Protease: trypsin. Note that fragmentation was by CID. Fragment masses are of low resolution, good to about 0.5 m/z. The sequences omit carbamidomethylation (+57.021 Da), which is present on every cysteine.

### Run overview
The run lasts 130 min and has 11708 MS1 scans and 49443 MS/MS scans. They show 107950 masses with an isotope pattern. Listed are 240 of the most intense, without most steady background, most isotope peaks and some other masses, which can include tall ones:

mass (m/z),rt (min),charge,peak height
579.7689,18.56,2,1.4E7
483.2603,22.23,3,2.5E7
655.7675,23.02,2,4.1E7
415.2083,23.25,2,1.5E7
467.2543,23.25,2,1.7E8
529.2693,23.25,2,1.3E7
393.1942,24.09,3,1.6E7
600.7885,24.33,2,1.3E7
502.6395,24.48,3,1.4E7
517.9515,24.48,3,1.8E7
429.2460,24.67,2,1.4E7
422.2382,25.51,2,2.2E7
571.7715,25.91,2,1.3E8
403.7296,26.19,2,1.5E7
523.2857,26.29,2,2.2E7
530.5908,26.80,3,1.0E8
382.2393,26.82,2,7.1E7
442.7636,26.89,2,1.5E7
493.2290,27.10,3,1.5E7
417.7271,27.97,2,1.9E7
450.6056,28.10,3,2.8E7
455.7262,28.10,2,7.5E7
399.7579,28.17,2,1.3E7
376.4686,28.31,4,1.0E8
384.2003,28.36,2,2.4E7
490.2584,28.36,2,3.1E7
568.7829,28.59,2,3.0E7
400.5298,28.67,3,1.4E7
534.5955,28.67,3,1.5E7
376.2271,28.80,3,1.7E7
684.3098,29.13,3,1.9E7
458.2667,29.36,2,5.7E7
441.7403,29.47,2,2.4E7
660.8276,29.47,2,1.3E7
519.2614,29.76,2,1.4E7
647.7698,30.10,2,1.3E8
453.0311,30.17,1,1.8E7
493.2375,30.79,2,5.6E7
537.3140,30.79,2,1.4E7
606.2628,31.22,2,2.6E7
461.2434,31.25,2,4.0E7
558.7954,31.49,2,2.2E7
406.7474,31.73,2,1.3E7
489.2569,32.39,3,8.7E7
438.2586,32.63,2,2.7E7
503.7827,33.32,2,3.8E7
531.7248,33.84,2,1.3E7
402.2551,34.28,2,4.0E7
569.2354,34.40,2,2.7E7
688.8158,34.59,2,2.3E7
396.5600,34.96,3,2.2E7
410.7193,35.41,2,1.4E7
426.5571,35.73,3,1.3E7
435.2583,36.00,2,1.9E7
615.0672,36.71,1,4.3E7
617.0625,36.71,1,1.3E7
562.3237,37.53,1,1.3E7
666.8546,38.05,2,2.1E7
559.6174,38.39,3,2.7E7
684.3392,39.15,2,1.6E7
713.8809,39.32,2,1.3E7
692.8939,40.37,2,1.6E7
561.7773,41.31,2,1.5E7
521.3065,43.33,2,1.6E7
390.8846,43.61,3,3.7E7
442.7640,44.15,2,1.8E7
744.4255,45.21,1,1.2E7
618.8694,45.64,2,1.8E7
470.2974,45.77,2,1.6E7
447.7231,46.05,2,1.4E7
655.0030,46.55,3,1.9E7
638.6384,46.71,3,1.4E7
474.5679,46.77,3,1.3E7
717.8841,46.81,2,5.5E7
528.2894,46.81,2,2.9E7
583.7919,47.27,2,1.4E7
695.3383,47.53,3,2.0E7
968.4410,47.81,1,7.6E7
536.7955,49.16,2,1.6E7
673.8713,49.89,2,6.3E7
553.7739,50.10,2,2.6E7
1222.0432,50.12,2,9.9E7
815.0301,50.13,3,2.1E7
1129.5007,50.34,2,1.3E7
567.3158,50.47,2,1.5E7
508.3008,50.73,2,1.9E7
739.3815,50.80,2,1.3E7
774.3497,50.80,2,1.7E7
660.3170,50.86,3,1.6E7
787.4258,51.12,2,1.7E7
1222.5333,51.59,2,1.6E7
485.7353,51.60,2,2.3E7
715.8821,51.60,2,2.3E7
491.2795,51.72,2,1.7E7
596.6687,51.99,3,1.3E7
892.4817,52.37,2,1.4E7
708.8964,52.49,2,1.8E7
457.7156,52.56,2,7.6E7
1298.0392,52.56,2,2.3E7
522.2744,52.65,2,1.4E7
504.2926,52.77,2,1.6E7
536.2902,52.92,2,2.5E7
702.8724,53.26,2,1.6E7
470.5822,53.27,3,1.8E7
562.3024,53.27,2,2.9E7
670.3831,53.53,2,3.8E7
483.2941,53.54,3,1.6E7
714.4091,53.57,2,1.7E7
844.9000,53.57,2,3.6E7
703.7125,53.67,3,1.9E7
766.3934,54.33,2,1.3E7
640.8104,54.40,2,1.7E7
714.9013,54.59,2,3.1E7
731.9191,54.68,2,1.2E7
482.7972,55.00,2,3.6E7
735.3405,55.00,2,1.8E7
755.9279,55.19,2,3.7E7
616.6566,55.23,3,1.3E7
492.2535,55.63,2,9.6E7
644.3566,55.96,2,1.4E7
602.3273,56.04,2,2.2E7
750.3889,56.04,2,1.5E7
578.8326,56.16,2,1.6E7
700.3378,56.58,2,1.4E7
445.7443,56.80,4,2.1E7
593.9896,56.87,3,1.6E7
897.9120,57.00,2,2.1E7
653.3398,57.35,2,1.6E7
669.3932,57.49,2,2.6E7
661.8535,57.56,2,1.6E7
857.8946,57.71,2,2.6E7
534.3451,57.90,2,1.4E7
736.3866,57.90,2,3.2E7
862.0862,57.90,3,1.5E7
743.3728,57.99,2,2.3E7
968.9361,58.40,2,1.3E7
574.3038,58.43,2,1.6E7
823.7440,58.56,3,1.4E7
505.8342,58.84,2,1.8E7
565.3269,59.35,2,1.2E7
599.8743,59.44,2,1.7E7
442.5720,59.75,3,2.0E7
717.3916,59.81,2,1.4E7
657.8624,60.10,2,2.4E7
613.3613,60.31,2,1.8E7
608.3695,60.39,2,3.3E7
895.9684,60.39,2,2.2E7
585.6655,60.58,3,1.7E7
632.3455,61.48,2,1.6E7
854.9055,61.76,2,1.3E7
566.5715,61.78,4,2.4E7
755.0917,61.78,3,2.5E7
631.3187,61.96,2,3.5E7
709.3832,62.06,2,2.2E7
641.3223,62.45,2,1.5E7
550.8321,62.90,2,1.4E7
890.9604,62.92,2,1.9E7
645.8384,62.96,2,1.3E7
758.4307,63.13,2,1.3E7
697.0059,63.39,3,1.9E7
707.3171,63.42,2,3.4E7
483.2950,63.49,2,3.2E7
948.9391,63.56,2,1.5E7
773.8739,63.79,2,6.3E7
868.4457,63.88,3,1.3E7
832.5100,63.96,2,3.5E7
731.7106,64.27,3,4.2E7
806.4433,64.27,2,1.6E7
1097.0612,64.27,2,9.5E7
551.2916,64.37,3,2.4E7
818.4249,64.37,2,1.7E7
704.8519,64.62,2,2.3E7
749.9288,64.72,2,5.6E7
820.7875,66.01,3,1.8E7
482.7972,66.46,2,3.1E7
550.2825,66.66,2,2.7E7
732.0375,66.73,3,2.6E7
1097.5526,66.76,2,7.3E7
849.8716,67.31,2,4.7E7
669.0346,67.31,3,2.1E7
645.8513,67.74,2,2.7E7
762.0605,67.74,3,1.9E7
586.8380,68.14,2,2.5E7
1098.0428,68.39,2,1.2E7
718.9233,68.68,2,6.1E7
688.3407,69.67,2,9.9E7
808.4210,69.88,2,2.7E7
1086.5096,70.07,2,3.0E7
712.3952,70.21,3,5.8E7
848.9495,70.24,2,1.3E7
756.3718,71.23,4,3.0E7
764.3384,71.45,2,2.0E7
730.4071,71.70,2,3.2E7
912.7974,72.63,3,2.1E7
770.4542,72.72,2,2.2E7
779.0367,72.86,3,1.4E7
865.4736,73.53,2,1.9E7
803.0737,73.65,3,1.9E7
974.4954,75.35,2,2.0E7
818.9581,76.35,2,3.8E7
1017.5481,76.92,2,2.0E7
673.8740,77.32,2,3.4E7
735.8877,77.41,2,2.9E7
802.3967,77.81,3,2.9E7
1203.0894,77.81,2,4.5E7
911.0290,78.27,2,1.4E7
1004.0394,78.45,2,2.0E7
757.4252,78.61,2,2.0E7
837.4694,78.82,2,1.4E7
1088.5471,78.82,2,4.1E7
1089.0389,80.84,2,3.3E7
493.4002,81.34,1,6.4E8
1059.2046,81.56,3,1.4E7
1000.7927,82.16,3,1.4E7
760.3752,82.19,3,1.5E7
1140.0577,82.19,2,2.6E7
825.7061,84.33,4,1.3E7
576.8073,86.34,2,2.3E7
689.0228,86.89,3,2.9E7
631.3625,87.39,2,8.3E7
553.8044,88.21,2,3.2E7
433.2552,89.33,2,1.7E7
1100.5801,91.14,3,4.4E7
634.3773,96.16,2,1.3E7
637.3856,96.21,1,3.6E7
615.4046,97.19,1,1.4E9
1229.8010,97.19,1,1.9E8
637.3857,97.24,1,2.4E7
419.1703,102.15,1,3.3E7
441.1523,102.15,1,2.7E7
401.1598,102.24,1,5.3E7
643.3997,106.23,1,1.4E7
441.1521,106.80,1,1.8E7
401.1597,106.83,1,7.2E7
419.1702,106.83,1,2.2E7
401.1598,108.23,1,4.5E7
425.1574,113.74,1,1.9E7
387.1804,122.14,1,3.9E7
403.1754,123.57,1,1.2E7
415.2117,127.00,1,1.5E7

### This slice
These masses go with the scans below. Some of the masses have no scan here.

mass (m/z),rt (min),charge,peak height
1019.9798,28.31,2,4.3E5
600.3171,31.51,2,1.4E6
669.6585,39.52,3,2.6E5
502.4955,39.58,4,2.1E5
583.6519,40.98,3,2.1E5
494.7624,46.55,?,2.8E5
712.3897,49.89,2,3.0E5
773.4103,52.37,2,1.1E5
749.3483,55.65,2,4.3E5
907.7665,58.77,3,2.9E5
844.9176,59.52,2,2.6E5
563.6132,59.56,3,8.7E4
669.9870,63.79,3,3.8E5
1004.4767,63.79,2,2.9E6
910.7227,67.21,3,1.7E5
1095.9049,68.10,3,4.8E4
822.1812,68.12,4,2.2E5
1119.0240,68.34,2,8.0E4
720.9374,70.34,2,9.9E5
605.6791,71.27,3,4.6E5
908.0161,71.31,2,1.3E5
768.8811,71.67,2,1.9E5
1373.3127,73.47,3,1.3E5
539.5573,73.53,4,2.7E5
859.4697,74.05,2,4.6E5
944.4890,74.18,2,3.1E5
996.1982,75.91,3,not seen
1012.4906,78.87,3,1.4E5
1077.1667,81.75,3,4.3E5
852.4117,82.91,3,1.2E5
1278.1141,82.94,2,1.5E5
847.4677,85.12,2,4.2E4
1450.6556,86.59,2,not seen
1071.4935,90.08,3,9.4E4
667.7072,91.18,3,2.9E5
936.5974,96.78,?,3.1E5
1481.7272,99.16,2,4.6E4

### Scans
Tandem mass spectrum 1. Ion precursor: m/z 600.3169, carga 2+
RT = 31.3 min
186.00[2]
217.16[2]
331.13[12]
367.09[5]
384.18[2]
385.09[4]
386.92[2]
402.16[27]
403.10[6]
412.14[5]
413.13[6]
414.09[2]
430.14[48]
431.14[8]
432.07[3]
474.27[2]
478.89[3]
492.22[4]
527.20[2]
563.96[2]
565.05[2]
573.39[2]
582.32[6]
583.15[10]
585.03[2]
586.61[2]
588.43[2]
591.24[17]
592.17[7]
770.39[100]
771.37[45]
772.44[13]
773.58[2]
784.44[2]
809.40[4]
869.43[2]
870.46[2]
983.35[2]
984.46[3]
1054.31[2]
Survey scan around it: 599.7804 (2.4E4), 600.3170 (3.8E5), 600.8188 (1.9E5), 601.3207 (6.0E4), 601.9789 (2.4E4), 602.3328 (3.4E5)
Leading candidate: TDNVPAQDIVK - near certain, 98%
Interpreted peaks: 474.27 = y4, 770.39 = y7, 869.43 = y8, 983.35 = y9, 492.22 = y9++, 217.16 = b2, 331.13 = b3, 430.14 = b4, 527.20 = b5, 412.14 = b4-H2O, 413.13 = b4-NH3, 402.16 = a4, 591.24 = precursor-H2O++, 414.09 = b4-NH3 isotope, 431.14 = b4 isotope, 771.37 = y7 isotope

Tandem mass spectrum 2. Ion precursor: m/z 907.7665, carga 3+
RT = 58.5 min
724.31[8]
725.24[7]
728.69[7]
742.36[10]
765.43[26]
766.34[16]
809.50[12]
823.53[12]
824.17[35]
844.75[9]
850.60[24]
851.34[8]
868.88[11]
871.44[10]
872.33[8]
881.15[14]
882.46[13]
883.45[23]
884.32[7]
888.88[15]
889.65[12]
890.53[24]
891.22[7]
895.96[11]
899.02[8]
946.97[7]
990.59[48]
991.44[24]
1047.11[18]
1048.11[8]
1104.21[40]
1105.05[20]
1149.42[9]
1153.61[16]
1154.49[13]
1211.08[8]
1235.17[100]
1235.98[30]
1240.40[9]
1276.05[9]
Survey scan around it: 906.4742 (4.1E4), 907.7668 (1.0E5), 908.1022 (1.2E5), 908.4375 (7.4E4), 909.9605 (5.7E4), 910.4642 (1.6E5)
Leading candidate: ATAGDVNLSQFNDGQYESALQLHSR - very likely, 90%
Interpreted peaks: 824.17 = y7, 809.50 = y14++, 946.97 = y16++, 990.59 = y17++, 1047.11 = y18++, 1153.61 = y20++, 1211.08 = y21++, 724.31 = b8-H2O, 1104.21 = b11 or y19++

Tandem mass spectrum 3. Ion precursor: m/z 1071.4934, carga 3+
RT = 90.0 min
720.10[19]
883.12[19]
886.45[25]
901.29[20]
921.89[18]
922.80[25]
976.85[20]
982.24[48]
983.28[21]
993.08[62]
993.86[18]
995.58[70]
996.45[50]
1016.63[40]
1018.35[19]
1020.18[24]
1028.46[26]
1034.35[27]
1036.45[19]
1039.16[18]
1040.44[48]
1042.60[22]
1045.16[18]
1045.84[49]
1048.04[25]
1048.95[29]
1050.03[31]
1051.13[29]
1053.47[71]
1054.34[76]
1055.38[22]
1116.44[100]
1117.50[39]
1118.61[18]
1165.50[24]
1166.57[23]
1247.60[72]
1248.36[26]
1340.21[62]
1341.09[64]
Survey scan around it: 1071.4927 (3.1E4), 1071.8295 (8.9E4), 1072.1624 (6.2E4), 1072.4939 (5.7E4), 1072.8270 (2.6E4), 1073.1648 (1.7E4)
Leading candidate: [Gln->pyro-Glu]-QGDSYGEYVLQFADDFSYKDPVDGSVVTK - very likely, 90%
Interpreted peaks: 1016.63 = y10, 886.45 = y16++, 921.89 = y17++, 995.58 = y18++, 1116.44 = y20++, 1165.50 = y21++, 1247.60 = y22++, 1340.21 = y24++, 720.10 = b7, 883.12 = b8, 982.24 = b9, 983.28 = b9 isotope

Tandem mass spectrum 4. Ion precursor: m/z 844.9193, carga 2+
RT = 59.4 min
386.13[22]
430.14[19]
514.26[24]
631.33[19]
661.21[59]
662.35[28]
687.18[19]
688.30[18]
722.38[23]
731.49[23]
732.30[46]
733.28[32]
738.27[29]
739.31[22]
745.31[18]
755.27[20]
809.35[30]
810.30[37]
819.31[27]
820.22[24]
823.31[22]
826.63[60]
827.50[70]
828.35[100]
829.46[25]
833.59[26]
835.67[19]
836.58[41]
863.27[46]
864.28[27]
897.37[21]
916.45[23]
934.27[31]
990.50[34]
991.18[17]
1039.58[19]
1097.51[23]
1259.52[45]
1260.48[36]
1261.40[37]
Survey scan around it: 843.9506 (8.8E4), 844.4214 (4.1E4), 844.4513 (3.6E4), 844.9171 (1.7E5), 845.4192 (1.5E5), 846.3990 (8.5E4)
Leading candidate: IMANPDLAMAFQNPR - very likely, 95%
Interpreted peaks: 386.13 = y3, 514.26 = y4, 661.21 = y5, 732.30 = y6, 863.27 = y7, 934.27 = y8, 1259.52 = y11, 687.18 = y12++, 430.14 = b4, 755.27 = b7, 738.27 = b7-NH3, 835.67 = precursor-H2O++, 662.35 = y5 isotope, 864.28 = y7 isotope, 1260.48 = y11 isotope

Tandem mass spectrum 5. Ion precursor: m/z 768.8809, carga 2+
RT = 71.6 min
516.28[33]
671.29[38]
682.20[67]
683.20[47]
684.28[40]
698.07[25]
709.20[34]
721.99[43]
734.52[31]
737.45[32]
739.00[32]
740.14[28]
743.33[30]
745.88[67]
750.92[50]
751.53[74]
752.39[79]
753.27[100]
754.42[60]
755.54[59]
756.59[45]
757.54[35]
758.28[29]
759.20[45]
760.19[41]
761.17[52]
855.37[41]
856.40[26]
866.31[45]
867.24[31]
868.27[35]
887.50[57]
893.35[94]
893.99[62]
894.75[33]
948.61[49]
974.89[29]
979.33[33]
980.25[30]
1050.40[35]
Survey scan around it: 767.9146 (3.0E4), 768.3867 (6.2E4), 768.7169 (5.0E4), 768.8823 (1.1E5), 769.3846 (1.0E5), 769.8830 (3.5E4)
Leading candidate: WTAQALLASADMMK - very likely, 90%
Interpreted peaks: 682.20 = y6, 753.27 = y7, 866.31 = y8, 979.33 = y9, 1050.40 = y10, 671.29 = b6, 855.37 = b8, 754.42 = y7 isotope, 856.40 = b8 isotope, 867.24 = y8 isotope

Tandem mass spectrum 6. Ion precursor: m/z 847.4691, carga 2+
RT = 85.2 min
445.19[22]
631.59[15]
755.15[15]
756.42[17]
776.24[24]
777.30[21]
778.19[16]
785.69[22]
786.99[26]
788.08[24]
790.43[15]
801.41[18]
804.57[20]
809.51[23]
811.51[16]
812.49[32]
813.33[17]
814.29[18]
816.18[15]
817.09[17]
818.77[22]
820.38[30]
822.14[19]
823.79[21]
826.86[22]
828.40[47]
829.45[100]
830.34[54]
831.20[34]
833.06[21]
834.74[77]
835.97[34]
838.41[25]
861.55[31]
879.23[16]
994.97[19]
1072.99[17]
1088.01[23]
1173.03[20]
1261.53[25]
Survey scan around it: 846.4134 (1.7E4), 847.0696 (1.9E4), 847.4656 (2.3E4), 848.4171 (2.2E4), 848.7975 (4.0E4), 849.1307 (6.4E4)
Leading candidate: AGADIILTYFALQAAR - toss-up, 60% / something else - toss-up, 40%
Interpreted peaks: 445.19 = y4, 776.24 = y7, 838.41 = precursor-H2O++

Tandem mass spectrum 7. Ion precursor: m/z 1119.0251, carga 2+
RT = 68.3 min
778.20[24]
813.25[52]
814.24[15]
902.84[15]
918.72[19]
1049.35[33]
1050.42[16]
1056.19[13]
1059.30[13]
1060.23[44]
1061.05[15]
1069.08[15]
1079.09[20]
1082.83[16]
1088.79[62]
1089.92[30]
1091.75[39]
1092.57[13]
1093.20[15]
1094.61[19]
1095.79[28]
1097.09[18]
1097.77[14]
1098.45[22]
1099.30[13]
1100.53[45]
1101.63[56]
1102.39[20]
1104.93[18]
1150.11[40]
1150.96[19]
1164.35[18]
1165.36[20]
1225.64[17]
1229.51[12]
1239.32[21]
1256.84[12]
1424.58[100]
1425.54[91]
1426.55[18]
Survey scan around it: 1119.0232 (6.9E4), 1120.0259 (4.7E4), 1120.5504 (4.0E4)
Leading candidate: QEEDPTLPYDPNNPYGFLK - toss-up, 45% / something else - toss-up, 55%
Interpreted peaks: 1049.35 = y9, 1164.35 = y10, 1424.58 = y12, 813.25 = b7, 814.24 = b7 isotope, 1050.42 = y9 isotope, 1425.54 = y12 isotope

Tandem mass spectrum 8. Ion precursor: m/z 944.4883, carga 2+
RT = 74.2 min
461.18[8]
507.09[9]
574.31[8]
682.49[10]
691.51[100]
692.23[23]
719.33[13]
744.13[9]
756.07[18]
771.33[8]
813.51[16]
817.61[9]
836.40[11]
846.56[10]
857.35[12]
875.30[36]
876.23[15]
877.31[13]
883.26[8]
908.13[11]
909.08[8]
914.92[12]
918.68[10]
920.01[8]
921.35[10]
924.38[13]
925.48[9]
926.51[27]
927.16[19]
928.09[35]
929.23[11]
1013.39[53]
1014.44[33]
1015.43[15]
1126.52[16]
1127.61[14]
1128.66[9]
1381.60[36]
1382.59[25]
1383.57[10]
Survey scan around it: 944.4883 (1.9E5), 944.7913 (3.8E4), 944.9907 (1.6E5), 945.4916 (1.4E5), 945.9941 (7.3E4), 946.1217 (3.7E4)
Leading candidate: DFDEPGTLAPTGLLLGGSK - very likely, 90%
Interpreted peaks: 461.18 = y5, 574.31 = y6, 1013.39 = y11, 1126.52 = y12, 1381.60 = y15, 691.51 = y15++, 756.07 = y16++, 813.51 = y17++, 507.09 = b4, 875.30 = b8, 924.38 = y10-H2O, 682.49 = y15-H2O++, 857.35 = b8-H2O, 744.13 = b7-H2O or y8, 876.23 = b8 isotope, 925.48 = y10-H2O isotope, 1014.44 = y11 isotope, 1127.61 = y12 isotope, 1382.59 = y15 isotope

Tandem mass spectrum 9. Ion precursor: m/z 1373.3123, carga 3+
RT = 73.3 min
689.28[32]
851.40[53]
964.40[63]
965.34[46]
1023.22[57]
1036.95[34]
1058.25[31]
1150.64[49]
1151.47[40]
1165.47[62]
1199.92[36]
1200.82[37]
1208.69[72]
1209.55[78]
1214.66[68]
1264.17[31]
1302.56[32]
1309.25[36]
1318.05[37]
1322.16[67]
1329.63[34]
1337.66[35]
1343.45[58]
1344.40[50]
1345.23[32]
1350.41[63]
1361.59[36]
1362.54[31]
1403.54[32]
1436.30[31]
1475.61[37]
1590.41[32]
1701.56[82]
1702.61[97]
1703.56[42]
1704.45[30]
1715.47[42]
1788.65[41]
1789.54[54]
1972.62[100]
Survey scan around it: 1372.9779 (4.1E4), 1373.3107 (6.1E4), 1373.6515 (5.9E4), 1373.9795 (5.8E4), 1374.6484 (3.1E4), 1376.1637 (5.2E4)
Leading candidate: AYASNMGGYKNEGFVEVLAAQQSPENPNWFQGTADAVR isolated at M+1 - very likely, 90%
Interpreted peaks: 689.28 = y7, 964.40 = y9, 1361.59 = y12, 1475.61 = y13, 1701.56 = y15, 1788.65 = y16, 1058.25 = y19++, 1199.92 = y22++, 1343.45 = b13, 1036.95 = b20++, 1165.47 = b22++, 1208.69 = b23++, 1150.64 = y21++ or y10, 965.34 = y9 isotope, 1344.40 = b13 isotope, 1362.54 = y12 isotope, 1789.54 = y16 isotope

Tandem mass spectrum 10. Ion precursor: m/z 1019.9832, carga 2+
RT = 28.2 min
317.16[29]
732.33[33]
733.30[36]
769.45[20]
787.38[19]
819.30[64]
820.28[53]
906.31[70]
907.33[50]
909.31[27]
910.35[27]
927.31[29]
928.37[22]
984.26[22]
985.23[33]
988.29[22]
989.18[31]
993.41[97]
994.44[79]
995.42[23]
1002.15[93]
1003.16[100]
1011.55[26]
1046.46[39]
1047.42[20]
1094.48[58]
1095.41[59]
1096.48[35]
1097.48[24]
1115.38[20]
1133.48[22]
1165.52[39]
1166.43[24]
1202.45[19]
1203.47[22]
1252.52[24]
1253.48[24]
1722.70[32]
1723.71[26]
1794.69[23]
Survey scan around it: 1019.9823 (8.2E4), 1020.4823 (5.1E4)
Leading candidate: AVVAEETSSATSSSSNDVAAR - very likely, 90%
Interpreted peaks: 317.16 = y3, 732.33 = y7, 819.30 = y8, 906.31 = y9, 993.41 = y10, 1094.48 = y11, 1165.52 = y12, 1252.52 = y13, 984.26 = y20++, 787.38 = b8, 1046.46 = b11, 1133.48 = b12, 1722.70 = b18, 769.45 = b8-H2O, 927.31 = b10-H2O, 1115.38 = b12-H2O, 1202.45 = b13-H2O, 1203.47 = b13-NH3, 907.33 = y9 isotope, 928.37 = b10-H2O isotope, 1047.42 = b11 isotope, 1166.43 = y12 isotope, 1723.71 = b18 isotope

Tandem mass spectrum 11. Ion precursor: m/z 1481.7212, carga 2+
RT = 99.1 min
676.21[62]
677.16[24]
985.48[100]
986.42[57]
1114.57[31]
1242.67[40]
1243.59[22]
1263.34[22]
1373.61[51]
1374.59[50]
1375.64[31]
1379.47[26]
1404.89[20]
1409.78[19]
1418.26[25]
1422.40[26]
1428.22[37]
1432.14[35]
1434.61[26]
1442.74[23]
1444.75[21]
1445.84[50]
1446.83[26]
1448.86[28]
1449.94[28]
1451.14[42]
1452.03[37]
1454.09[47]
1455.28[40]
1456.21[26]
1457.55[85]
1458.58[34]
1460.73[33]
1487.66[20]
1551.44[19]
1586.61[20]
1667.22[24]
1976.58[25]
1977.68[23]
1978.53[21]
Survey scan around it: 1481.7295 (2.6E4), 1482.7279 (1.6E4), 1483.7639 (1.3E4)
Leading candidate: TICEDSDPMDVLVLMQ[Deamidated]EPVLPGSFLR - toss-up, 55% / TICEDSDPMDVLVLMQEPVLPGSFLR isolated at M+1 - long shot, 5% / something else - toss-up, 40%
The 1 Da shift has two readings: isotope or deamidation.
Interpreted peaks (first sequence): 676.21 = y6, 985.48 = y9, 1114.57 = y10, 1487.66 = y13, 1586.61 = y14, 1263.34 = b11, 1457.55 = b13-H2O, 677.16 = y6 isotope, 986.42 = y9 isotope, 1458.58 = b13-H2O isotope

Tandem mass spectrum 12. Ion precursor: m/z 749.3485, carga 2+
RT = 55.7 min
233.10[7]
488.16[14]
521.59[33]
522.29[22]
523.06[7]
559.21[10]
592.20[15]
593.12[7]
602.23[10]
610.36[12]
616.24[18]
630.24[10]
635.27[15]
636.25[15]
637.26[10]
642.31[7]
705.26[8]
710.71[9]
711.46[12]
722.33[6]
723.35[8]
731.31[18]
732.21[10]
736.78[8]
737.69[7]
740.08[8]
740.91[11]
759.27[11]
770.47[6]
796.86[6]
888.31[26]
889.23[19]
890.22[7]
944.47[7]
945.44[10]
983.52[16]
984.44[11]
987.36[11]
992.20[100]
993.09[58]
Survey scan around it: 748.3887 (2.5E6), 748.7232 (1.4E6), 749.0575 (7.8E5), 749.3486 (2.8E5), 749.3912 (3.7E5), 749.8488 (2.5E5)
Leading candidate: YDMTVEEAAELAR - near certain, 99%
Interpreted peaks: 488.16 = y4, 559.21 = y5, 630.24 = y6, 759.27 = y7, 888.31 = y8, 987.36 = y9, 610.36 = y11++, 592.20 = b5-H2O, 992.20 = b9-H2O, 740.08 = precursor-H2O++, 993.09 = b9-H2O isotope

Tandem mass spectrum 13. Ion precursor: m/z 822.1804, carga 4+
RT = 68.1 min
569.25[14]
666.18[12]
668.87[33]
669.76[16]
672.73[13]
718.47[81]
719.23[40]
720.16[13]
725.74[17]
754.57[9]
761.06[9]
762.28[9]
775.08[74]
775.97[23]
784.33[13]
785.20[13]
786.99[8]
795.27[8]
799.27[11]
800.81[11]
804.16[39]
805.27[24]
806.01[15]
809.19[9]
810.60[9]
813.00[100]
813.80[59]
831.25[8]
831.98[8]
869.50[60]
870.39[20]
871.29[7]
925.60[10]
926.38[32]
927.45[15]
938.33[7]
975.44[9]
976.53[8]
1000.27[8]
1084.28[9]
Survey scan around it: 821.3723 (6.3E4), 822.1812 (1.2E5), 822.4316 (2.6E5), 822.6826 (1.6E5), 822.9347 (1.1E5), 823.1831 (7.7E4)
Leading candidate: VLQAVNPIKDEEVILGQYEGYKDDPTVPR - very likely, 90%
Interpreted peaks: 569.25 = y5, 799.27 = y7, 784.33 = y13++, 813.00 = y14++, 869.50 = y15++, 926.38 = y16++, 975.44 = y17++, 668.87 = b12++, 718.47 = b13++, 831.25 = b15++, 775.08 = b14++ or y20+++

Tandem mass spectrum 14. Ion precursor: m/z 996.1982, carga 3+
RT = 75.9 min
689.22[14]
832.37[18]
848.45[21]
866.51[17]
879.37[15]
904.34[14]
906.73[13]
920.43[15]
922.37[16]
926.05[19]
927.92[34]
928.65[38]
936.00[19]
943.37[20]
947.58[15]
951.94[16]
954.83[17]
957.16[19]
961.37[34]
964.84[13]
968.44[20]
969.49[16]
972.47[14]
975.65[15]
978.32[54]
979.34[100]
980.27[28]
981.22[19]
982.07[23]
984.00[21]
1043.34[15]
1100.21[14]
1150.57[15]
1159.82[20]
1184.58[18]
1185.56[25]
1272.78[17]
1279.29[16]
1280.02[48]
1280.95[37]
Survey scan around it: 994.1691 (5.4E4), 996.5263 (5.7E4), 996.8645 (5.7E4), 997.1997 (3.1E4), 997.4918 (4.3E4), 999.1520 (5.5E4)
Leading candidate: LSLYTALGGVRPSACLPITLDVGTNNQR - toss-up, 60% / something else - toss-up, 40%
Interpreted peaks: 689.22 = y6, 928.65 = y17++, 975.65 = b10, 936.00 = b18++, 1100.21 = b21++

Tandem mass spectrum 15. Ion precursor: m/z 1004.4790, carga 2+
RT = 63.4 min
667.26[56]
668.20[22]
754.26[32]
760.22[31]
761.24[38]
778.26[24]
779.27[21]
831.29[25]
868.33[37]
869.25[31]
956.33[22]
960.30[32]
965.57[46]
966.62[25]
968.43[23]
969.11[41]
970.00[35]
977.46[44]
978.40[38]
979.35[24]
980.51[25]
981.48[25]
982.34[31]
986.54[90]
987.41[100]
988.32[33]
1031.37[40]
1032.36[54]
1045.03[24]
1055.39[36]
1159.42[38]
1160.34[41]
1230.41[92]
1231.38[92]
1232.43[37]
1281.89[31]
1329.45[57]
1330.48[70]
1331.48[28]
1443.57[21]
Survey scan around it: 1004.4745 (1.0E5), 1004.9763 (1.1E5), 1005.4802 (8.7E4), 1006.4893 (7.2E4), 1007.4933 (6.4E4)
Leading candidate: GSGSNYIVAQYNSPFEFK - very likely, 90%
Interpreted peaks: 667.26 = y5, 754.26 = y6, 868.33 = y7, 1031.37 = y8, 1159.42 = y9, 1230.41 = y10, 1329.45 = y11, 778.26 = b8, 977.46 = b10, 760.22 = b8-H2O, 761.24 = b8-NH3, 831.29 = b9-H2O, 668.20 = y5 isotope

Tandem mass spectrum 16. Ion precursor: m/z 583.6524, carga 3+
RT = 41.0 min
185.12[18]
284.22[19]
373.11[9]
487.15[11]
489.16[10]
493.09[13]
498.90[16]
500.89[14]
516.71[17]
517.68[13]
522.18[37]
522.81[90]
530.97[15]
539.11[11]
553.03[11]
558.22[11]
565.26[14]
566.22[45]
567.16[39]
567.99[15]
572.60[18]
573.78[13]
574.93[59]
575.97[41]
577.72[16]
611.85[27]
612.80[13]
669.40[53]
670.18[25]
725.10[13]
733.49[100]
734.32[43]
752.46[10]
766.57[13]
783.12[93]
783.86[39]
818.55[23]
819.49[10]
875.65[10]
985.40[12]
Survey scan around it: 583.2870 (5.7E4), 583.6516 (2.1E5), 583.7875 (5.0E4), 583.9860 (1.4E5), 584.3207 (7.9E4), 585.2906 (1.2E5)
Leading candidate: LAVQN[Deamidated]GAAGIIVSNHGAR - toss-up, 50% / LAVQNGAAGIIVSN[Deamidated]HGAR - long shot, 25% / something else - long shot, 25%
The fragments leave the site open.
Interpreted peaks (first sequence): 611.85 = y13++, 669.40 = y14++, 733.49 = y15++, 783.12 = y16++, 818.55 = y17++, 185.12 = b2, 284.22 = b3, 752.46 = b16++, 566.22 = b6-H2O, 577.72 = precursor-H2O+++

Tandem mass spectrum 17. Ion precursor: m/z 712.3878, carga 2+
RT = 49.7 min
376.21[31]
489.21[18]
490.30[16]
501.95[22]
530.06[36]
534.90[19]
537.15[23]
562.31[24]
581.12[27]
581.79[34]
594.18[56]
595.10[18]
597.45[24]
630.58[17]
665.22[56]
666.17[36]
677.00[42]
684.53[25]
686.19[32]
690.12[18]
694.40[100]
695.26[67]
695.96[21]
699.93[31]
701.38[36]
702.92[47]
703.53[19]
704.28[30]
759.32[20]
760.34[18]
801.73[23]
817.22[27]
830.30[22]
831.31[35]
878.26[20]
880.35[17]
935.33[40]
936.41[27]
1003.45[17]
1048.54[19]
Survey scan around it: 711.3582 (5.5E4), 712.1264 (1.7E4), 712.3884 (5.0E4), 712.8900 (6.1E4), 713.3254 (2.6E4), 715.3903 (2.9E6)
Leading candidate: YVIIGGGVAGGYAAR - near certain, 99%
Interpreted peaks: 537.15 = y5, 594.18 = y6, 665.22 = y7, 878.26 = y10, 935.33 = y11, 1048.54 = y12, 581.12 = y13++, 376.21 = b3, 489.21 = b4, 759.32 = b8, 830.30 = b9, 703.53 = precursor-H2O++, 595.10 = y6 isotope, 936.41 = y11 isotope

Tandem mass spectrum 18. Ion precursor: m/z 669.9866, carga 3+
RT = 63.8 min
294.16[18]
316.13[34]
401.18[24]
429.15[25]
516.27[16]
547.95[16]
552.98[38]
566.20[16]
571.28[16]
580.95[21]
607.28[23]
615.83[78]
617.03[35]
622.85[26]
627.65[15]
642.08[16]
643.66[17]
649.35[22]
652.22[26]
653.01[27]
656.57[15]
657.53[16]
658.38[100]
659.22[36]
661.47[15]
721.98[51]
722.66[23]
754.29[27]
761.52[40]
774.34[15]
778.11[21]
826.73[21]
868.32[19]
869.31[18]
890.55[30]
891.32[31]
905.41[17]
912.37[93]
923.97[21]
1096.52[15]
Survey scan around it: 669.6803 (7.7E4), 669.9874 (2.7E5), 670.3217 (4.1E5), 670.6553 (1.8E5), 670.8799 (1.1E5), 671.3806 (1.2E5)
The same neutral mass as scan 15, at another charge and at about the same time. Shared peaks include scan 15's b8, y6 and y7.
Leading candidate: GSGSNYIVAQYNSPFEFK - very likely, 90%
Interpreted peaks: 294.16 = y2, 754.29 = y6, 868.32 = y7, 516.27 = y8++, 615.83 = y10++, 721.98 = y12++, 566.20 = b6, 778.11 = b8, 627.65 = b12++, 649.35 = y5-H2O

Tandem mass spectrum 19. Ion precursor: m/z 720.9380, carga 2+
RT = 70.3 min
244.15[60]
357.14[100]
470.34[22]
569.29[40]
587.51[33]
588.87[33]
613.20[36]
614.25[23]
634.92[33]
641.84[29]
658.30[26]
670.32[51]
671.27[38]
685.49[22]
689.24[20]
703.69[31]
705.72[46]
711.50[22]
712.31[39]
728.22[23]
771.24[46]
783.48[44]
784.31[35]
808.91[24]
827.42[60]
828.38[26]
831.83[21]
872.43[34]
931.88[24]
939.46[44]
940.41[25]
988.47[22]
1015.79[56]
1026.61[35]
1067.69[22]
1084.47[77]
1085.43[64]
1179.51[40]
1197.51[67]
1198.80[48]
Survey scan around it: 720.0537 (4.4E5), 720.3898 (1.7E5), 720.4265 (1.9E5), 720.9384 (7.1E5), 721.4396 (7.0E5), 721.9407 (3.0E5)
Leading candidate: ATLESGVLTVIIPK - near certain, 99%
Interpreted peaks: 244.15 = y2, 357.14 = y3, 569.29 = y5, 670.32 = y6, 783.48 = y7, 939.46 = y9, 1026.61 = y10, 634.92 = y12++, 685.49 = y13++, 658.30 = b7, 771.24 = b8, 872.43 = b9, 1084.47 = b11, 1197.51 = b12, 470.34 = y4 or y9++, 940.41 = y9 isotope, 1085.43 = b11 isotope

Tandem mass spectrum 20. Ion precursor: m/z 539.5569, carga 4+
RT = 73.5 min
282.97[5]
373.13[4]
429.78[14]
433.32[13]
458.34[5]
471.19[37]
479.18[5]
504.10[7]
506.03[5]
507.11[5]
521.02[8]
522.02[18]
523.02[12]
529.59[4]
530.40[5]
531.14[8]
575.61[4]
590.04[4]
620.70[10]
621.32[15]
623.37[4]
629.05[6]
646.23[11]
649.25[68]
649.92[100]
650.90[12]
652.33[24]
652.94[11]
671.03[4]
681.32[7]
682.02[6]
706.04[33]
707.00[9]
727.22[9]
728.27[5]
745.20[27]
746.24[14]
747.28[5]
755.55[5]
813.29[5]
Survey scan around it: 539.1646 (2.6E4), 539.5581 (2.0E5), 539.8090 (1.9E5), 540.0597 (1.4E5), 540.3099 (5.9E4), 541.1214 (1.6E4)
Leading candidate: LSACVDVLGGLIHGVIGHPLK - near certain, 99%
Interpreted peaks: 479.18 = y9++, 621.32 = y12++, 649.25 = y13++, 433.32 = y13+++, 706.04 = y14++, 471.19 = y14+++, 755.55 = y15++, 652.33 = y19+++, 531.14 = b5, 646.23 = b6, 745.20 = b7, 429.78 = b8++, 727.22 = b7-H2O, 728.27 = b7-H2O isotope, 746.24 = b7 isotope

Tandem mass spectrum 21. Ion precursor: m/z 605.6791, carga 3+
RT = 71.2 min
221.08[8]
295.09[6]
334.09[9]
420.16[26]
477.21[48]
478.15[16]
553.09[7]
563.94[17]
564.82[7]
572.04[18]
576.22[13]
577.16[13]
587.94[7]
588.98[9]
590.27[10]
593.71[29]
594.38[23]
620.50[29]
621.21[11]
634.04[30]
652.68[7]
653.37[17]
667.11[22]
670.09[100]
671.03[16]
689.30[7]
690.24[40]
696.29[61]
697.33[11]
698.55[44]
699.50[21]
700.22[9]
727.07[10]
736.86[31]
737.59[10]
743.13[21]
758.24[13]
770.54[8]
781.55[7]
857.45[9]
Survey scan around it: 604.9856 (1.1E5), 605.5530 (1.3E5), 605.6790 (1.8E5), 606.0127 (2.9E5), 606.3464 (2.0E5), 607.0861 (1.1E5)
Leading candidate: LSIKDIDEVILVGGSTR - very likely, 90%
Interpreted peaks: 420.16 = y4, 477.21 = y5, 576.22 = y6, 689.30 = y7, 563.94 = b10++, 620.50 = b11++, 670.09 = b12++, 698.55 = b13++, 727.07 = b14++, 770.54 = b15++, 653.37 = b6-NH3, 478.15 = y5 isotope

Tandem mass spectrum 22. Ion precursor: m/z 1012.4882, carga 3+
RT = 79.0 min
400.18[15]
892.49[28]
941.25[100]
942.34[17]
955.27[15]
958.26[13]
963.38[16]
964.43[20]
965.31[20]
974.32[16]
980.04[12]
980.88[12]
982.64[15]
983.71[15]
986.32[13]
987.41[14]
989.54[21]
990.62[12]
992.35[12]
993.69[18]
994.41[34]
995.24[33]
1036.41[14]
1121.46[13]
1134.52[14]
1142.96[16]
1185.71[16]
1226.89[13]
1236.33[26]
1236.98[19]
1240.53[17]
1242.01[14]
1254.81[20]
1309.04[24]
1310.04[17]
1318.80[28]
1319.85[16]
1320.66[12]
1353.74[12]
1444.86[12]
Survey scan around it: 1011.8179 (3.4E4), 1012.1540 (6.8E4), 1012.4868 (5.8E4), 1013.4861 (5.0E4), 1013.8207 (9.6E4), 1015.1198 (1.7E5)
Leading candidate: no reliable match

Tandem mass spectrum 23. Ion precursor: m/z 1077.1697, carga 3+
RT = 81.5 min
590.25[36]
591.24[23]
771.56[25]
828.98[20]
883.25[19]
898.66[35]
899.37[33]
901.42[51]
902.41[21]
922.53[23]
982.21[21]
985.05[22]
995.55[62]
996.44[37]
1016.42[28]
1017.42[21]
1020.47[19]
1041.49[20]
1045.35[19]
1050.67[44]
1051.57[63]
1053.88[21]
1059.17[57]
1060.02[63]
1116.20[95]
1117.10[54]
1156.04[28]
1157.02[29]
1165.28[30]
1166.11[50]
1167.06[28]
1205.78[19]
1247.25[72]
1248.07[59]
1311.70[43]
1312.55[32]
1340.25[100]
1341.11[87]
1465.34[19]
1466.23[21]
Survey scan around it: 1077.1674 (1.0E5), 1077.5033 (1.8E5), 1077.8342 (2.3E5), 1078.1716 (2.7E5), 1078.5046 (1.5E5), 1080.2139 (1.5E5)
Relative to scan 3, this peptide measures about 17.03 Da heavier. The peaks in common include that scan's y10, y18++, y20++, y22++ and y24++.
Leading candidate: QGDSYGEYVLQFADDFSYKDPVDGSVVTK - very likely, 90%
Interpreted peaks: 590.25 = y6, 901.42 = y9, 1016.42 = y10, 771.56 = y14++, 828.98 = y15++, 995.55 = y18++, 1116.20 = y20++, 1247.25 = y22++, 1311.70 = y23++, 1340.25 = y24++, 1465.34 = y26++, 883.25 = b8-NH3, 982.21 = b9-NH3, 1156.04 = b20-H2O++, 1165.28 = b20++ or y21++, 902.41 = y9 isotope, 1017.42 = y10 isotope

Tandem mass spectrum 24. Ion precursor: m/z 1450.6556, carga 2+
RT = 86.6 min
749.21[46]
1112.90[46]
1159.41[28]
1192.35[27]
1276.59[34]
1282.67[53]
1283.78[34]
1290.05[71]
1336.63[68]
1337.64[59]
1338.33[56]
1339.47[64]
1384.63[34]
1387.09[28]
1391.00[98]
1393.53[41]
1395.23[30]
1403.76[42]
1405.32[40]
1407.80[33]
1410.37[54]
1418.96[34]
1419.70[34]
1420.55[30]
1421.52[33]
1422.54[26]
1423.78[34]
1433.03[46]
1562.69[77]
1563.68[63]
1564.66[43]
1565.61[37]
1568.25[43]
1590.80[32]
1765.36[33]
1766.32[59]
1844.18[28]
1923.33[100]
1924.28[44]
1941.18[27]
Leading candidate: WANVYDPDDDFPEPAEYTDMIGVLK - toss-up, 60% / something else - toss-up, 40%
Interpreted peaks: 1336.63 = y12, 1562.69 = y14, 749.21 = b6, 1338.33 = b11, 1337.64 = y12 isotope, 1563.68 = y14 isotope

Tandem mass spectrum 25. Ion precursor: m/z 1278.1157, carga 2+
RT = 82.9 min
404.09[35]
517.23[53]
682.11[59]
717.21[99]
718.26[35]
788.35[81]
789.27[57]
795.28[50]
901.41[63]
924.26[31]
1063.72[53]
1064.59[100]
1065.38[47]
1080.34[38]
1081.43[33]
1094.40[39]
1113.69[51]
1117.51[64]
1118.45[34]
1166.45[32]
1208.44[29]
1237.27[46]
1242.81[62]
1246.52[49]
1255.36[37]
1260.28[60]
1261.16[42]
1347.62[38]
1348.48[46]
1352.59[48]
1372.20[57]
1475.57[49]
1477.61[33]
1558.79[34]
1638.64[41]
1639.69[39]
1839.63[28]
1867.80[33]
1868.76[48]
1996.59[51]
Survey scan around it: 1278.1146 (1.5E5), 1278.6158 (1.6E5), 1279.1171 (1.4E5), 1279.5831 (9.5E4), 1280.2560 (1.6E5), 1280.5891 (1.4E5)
Leading candidate: DTLVMGADNYQTESEIASLLAEGK - near certain, 99%
Interpreted peaks: 404.09 = y4, 517.23 = y5, 717.21 = y7, 788.35 = y8, 901.41 = y9, 1117.51 = y11, 1246.52 = y12, 1347.62 = y13, 1475.57 = y14, 1638.64 = y15, 1867.80 = y17, 1113.69 = y21++, 1080.34 = b10, 1208.44 = b11, 718.26 = y7 isotope, 1081.43 = b10 isotope, 1118.45 = y11 isotope, 1639.69 = y15 isotope, 1868.76 = y17 isotope

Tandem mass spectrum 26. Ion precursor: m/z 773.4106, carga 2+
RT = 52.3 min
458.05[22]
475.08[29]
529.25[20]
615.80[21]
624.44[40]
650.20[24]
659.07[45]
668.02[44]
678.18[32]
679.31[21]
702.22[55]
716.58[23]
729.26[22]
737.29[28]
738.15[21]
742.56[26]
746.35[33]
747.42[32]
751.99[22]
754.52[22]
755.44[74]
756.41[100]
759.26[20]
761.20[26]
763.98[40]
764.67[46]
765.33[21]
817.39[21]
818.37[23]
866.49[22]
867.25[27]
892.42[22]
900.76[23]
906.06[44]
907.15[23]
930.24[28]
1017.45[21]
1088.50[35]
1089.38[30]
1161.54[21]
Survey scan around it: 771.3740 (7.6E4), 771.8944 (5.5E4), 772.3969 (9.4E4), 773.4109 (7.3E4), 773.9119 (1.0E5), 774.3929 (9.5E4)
Leading candidate: IGDTAGTIDNIIQSK - very likely, 90%
Interpreted peaks: 475.08 = y4, 702.22 = y6, 817.39 = y7, 930.24 = y8, 1088.50 = y10, 458.05 = b5, 729.26 = b8, 764.67 = precursor-H2O++, 1089.38 = y10 isotope

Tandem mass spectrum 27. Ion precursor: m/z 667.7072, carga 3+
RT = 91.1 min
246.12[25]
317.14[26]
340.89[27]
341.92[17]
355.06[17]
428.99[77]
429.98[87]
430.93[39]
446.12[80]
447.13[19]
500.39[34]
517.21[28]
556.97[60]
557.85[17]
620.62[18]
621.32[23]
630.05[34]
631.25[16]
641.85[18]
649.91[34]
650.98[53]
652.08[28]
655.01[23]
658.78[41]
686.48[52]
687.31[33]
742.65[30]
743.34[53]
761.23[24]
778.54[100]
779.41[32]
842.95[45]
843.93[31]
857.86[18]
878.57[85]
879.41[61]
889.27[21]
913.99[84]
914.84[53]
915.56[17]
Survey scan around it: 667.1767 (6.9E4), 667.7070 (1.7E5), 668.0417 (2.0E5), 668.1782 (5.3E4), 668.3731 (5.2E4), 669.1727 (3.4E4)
Leading candidate: RQAQFLLAAIQMIAEAAR - near certain, 99%
Interpreted peaks: 246.12 = y2, 317.14 = y3, 446.12 = y4, 517.21 = y5, 761.23 = y7, 889.27 = y8, 500.39 = b9++, 556.97 = b10++, 686.48 = b12++, 742.65 = b13++, 778.54 = b14++, 842.95 = b15++, 878.57 = b16++, 913.99 = b17++, 447.13 = y4 isotope

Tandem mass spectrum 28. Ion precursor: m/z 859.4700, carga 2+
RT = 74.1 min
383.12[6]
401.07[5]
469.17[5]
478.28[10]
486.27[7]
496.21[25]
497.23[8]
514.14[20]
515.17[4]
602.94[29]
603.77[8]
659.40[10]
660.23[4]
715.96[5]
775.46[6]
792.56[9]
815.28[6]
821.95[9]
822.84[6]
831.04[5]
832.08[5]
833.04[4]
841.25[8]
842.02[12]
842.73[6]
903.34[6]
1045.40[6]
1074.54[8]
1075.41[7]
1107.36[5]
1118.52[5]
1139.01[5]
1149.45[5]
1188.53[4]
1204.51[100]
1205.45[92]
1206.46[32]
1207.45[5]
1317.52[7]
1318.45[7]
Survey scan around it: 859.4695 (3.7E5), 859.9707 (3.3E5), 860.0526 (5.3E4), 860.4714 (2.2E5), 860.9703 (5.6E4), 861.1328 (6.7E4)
Leading candidate: TSVLLPGFQQDLIMR - very likely, 90%
Interpreted peaks: 903.34 = y7, 1107.36 = y9, 1204.51 = y10, 602.94 = y10++, 1317.52 = y11, 659.40 = y11++, 715.96 = y12++, 514.14 = b5, 815.28 = b8, 383.12 = b4-H2O, 496.21 = b5-H2O, 486.27 = a5, 497.23 = b5-H2O isotope, 1205.45 = y10 isotope, 1318.45 = y11 isotope

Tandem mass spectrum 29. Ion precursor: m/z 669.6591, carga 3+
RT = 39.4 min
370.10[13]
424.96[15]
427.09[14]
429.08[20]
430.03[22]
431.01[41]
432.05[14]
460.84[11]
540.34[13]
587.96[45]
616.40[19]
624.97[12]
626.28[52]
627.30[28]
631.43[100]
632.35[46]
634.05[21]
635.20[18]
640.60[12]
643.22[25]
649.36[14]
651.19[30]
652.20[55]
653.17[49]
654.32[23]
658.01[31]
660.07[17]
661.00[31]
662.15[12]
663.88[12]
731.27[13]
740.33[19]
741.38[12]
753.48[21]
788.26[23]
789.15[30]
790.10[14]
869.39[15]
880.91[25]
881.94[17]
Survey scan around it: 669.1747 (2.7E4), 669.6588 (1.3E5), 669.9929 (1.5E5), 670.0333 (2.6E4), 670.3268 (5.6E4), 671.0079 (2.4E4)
Leading candidate: DMGKDDNSKFENPILQR - near certain, 99%
Interpreted peaks: 626.28 = y5, 869.39 = y7, 616.40 = y10++, 880.91 = y15++, 587.96 = y15+++, 631.43 = y16+++, 663.88 = precursor-H2O+++, 627.30 = y5 isotope

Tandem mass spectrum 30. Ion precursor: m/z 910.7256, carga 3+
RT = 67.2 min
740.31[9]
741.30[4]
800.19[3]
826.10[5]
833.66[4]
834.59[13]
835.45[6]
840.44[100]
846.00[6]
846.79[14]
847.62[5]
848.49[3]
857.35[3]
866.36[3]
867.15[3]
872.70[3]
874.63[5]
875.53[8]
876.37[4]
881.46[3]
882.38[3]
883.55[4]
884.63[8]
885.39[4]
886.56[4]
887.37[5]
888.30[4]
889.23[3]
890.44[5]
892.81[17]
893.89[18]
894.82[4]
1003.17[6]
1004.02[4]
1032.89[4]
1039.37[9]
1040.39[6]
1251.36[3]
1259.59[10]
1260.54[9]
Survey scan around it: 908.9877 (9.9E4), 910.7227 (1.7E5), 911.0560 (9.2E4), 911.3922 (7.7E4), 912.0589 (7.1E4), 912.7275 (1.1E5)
Leading candidate: unassigned

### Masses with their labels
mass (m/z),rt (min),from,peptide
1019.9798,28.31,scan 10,AVVAEETSSATSSSSNDVAAR
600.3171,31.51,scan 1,TDNVPAQDIVK
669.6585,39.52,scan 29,DMGKDDNSKFENPILQR
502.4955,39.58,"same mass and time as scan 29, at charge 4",DMGKDDNSKFENPILQR
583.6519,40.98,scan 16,LAVQN[Deamidated]GAAGIIVSNHGAR (only a guess)
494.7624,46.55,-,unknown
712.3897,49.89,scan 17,YVIIGGGVAGGYAAR
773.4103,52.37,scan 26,IGDTAGTIDNIIQSK
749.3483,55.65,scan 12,YDMTVEEAAELAR
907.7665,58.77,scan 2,ATAGDVNLSQFNDGQYESALQLHSR
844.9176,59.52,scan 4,IMANPDLAMAFQNPR
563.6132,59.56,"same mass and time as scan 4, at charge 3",IMANPDLAMAFQNPR
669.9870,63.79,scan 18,GSGSNYIVAQYNSPFEFK
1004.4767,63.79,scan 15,GSGSNYIVAQYNSPFEFK
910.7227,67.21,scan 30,unknown
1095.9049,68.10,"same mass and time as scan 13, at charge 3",VLQAVNPIKDEEVILGQYEGYKDDPTVPR
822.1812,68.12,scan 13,VLQAVNPIKDEEVILGQYEGYKDDPTVPR
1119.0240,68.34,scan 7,QEEDPTLPYDPNNPYGFLK (only a guess)
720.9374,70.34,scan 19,ATLESGVLTVIIPK
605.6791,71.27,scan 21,LSIKDIDEVILVGGSTR
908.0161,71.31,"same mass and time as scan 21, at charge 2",LSIKDIDEVILVGGSTR
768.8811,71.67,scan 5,WTAQALLASADMMK
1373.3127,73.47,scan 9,AYASNMGGYKNEGFVEVLAAQQSPENPNWFQGTADAVR isolated at M+1
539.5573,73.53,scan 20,LSACVDVLGGLIHGVIGHPLK
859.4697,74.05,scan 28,TSVLLPGFQQDLIMR
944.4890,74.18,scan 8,DFDEPGTLAPTGLLLGGSK
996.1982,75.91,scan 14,LSLYTALGGVRPSACLPITLDVGTNNQR (uncertain)
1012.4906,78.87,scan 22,unknown
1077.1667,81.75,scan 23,QGDSYGEYVLQFADDFSYKDPVDGSVVTK
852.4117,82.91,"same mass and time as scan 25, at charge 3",DTLVMGADNYQTESEIASLLAEGK
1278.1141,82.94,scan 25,DTLVMGADNYQTESEIASLLAEGK
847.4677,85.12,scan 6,AGADIILTYFALQAAR (uncertain)
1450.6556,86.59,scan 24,WANVYDPDDDFPEPAEYTDMIGVLK (uncertain)
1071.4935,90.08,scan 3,[Gln->pyro-Glu]-QGDSYGEYVLQFADDFSYKDPVDGSVVTK
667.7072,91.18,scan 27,RQAQFLLAAIQMIAEAAR
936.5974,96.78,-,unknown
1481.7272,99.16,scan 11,TICEDSDPMDVLVLMQ[Deamidated]EPVLPGSFLR (uncertain)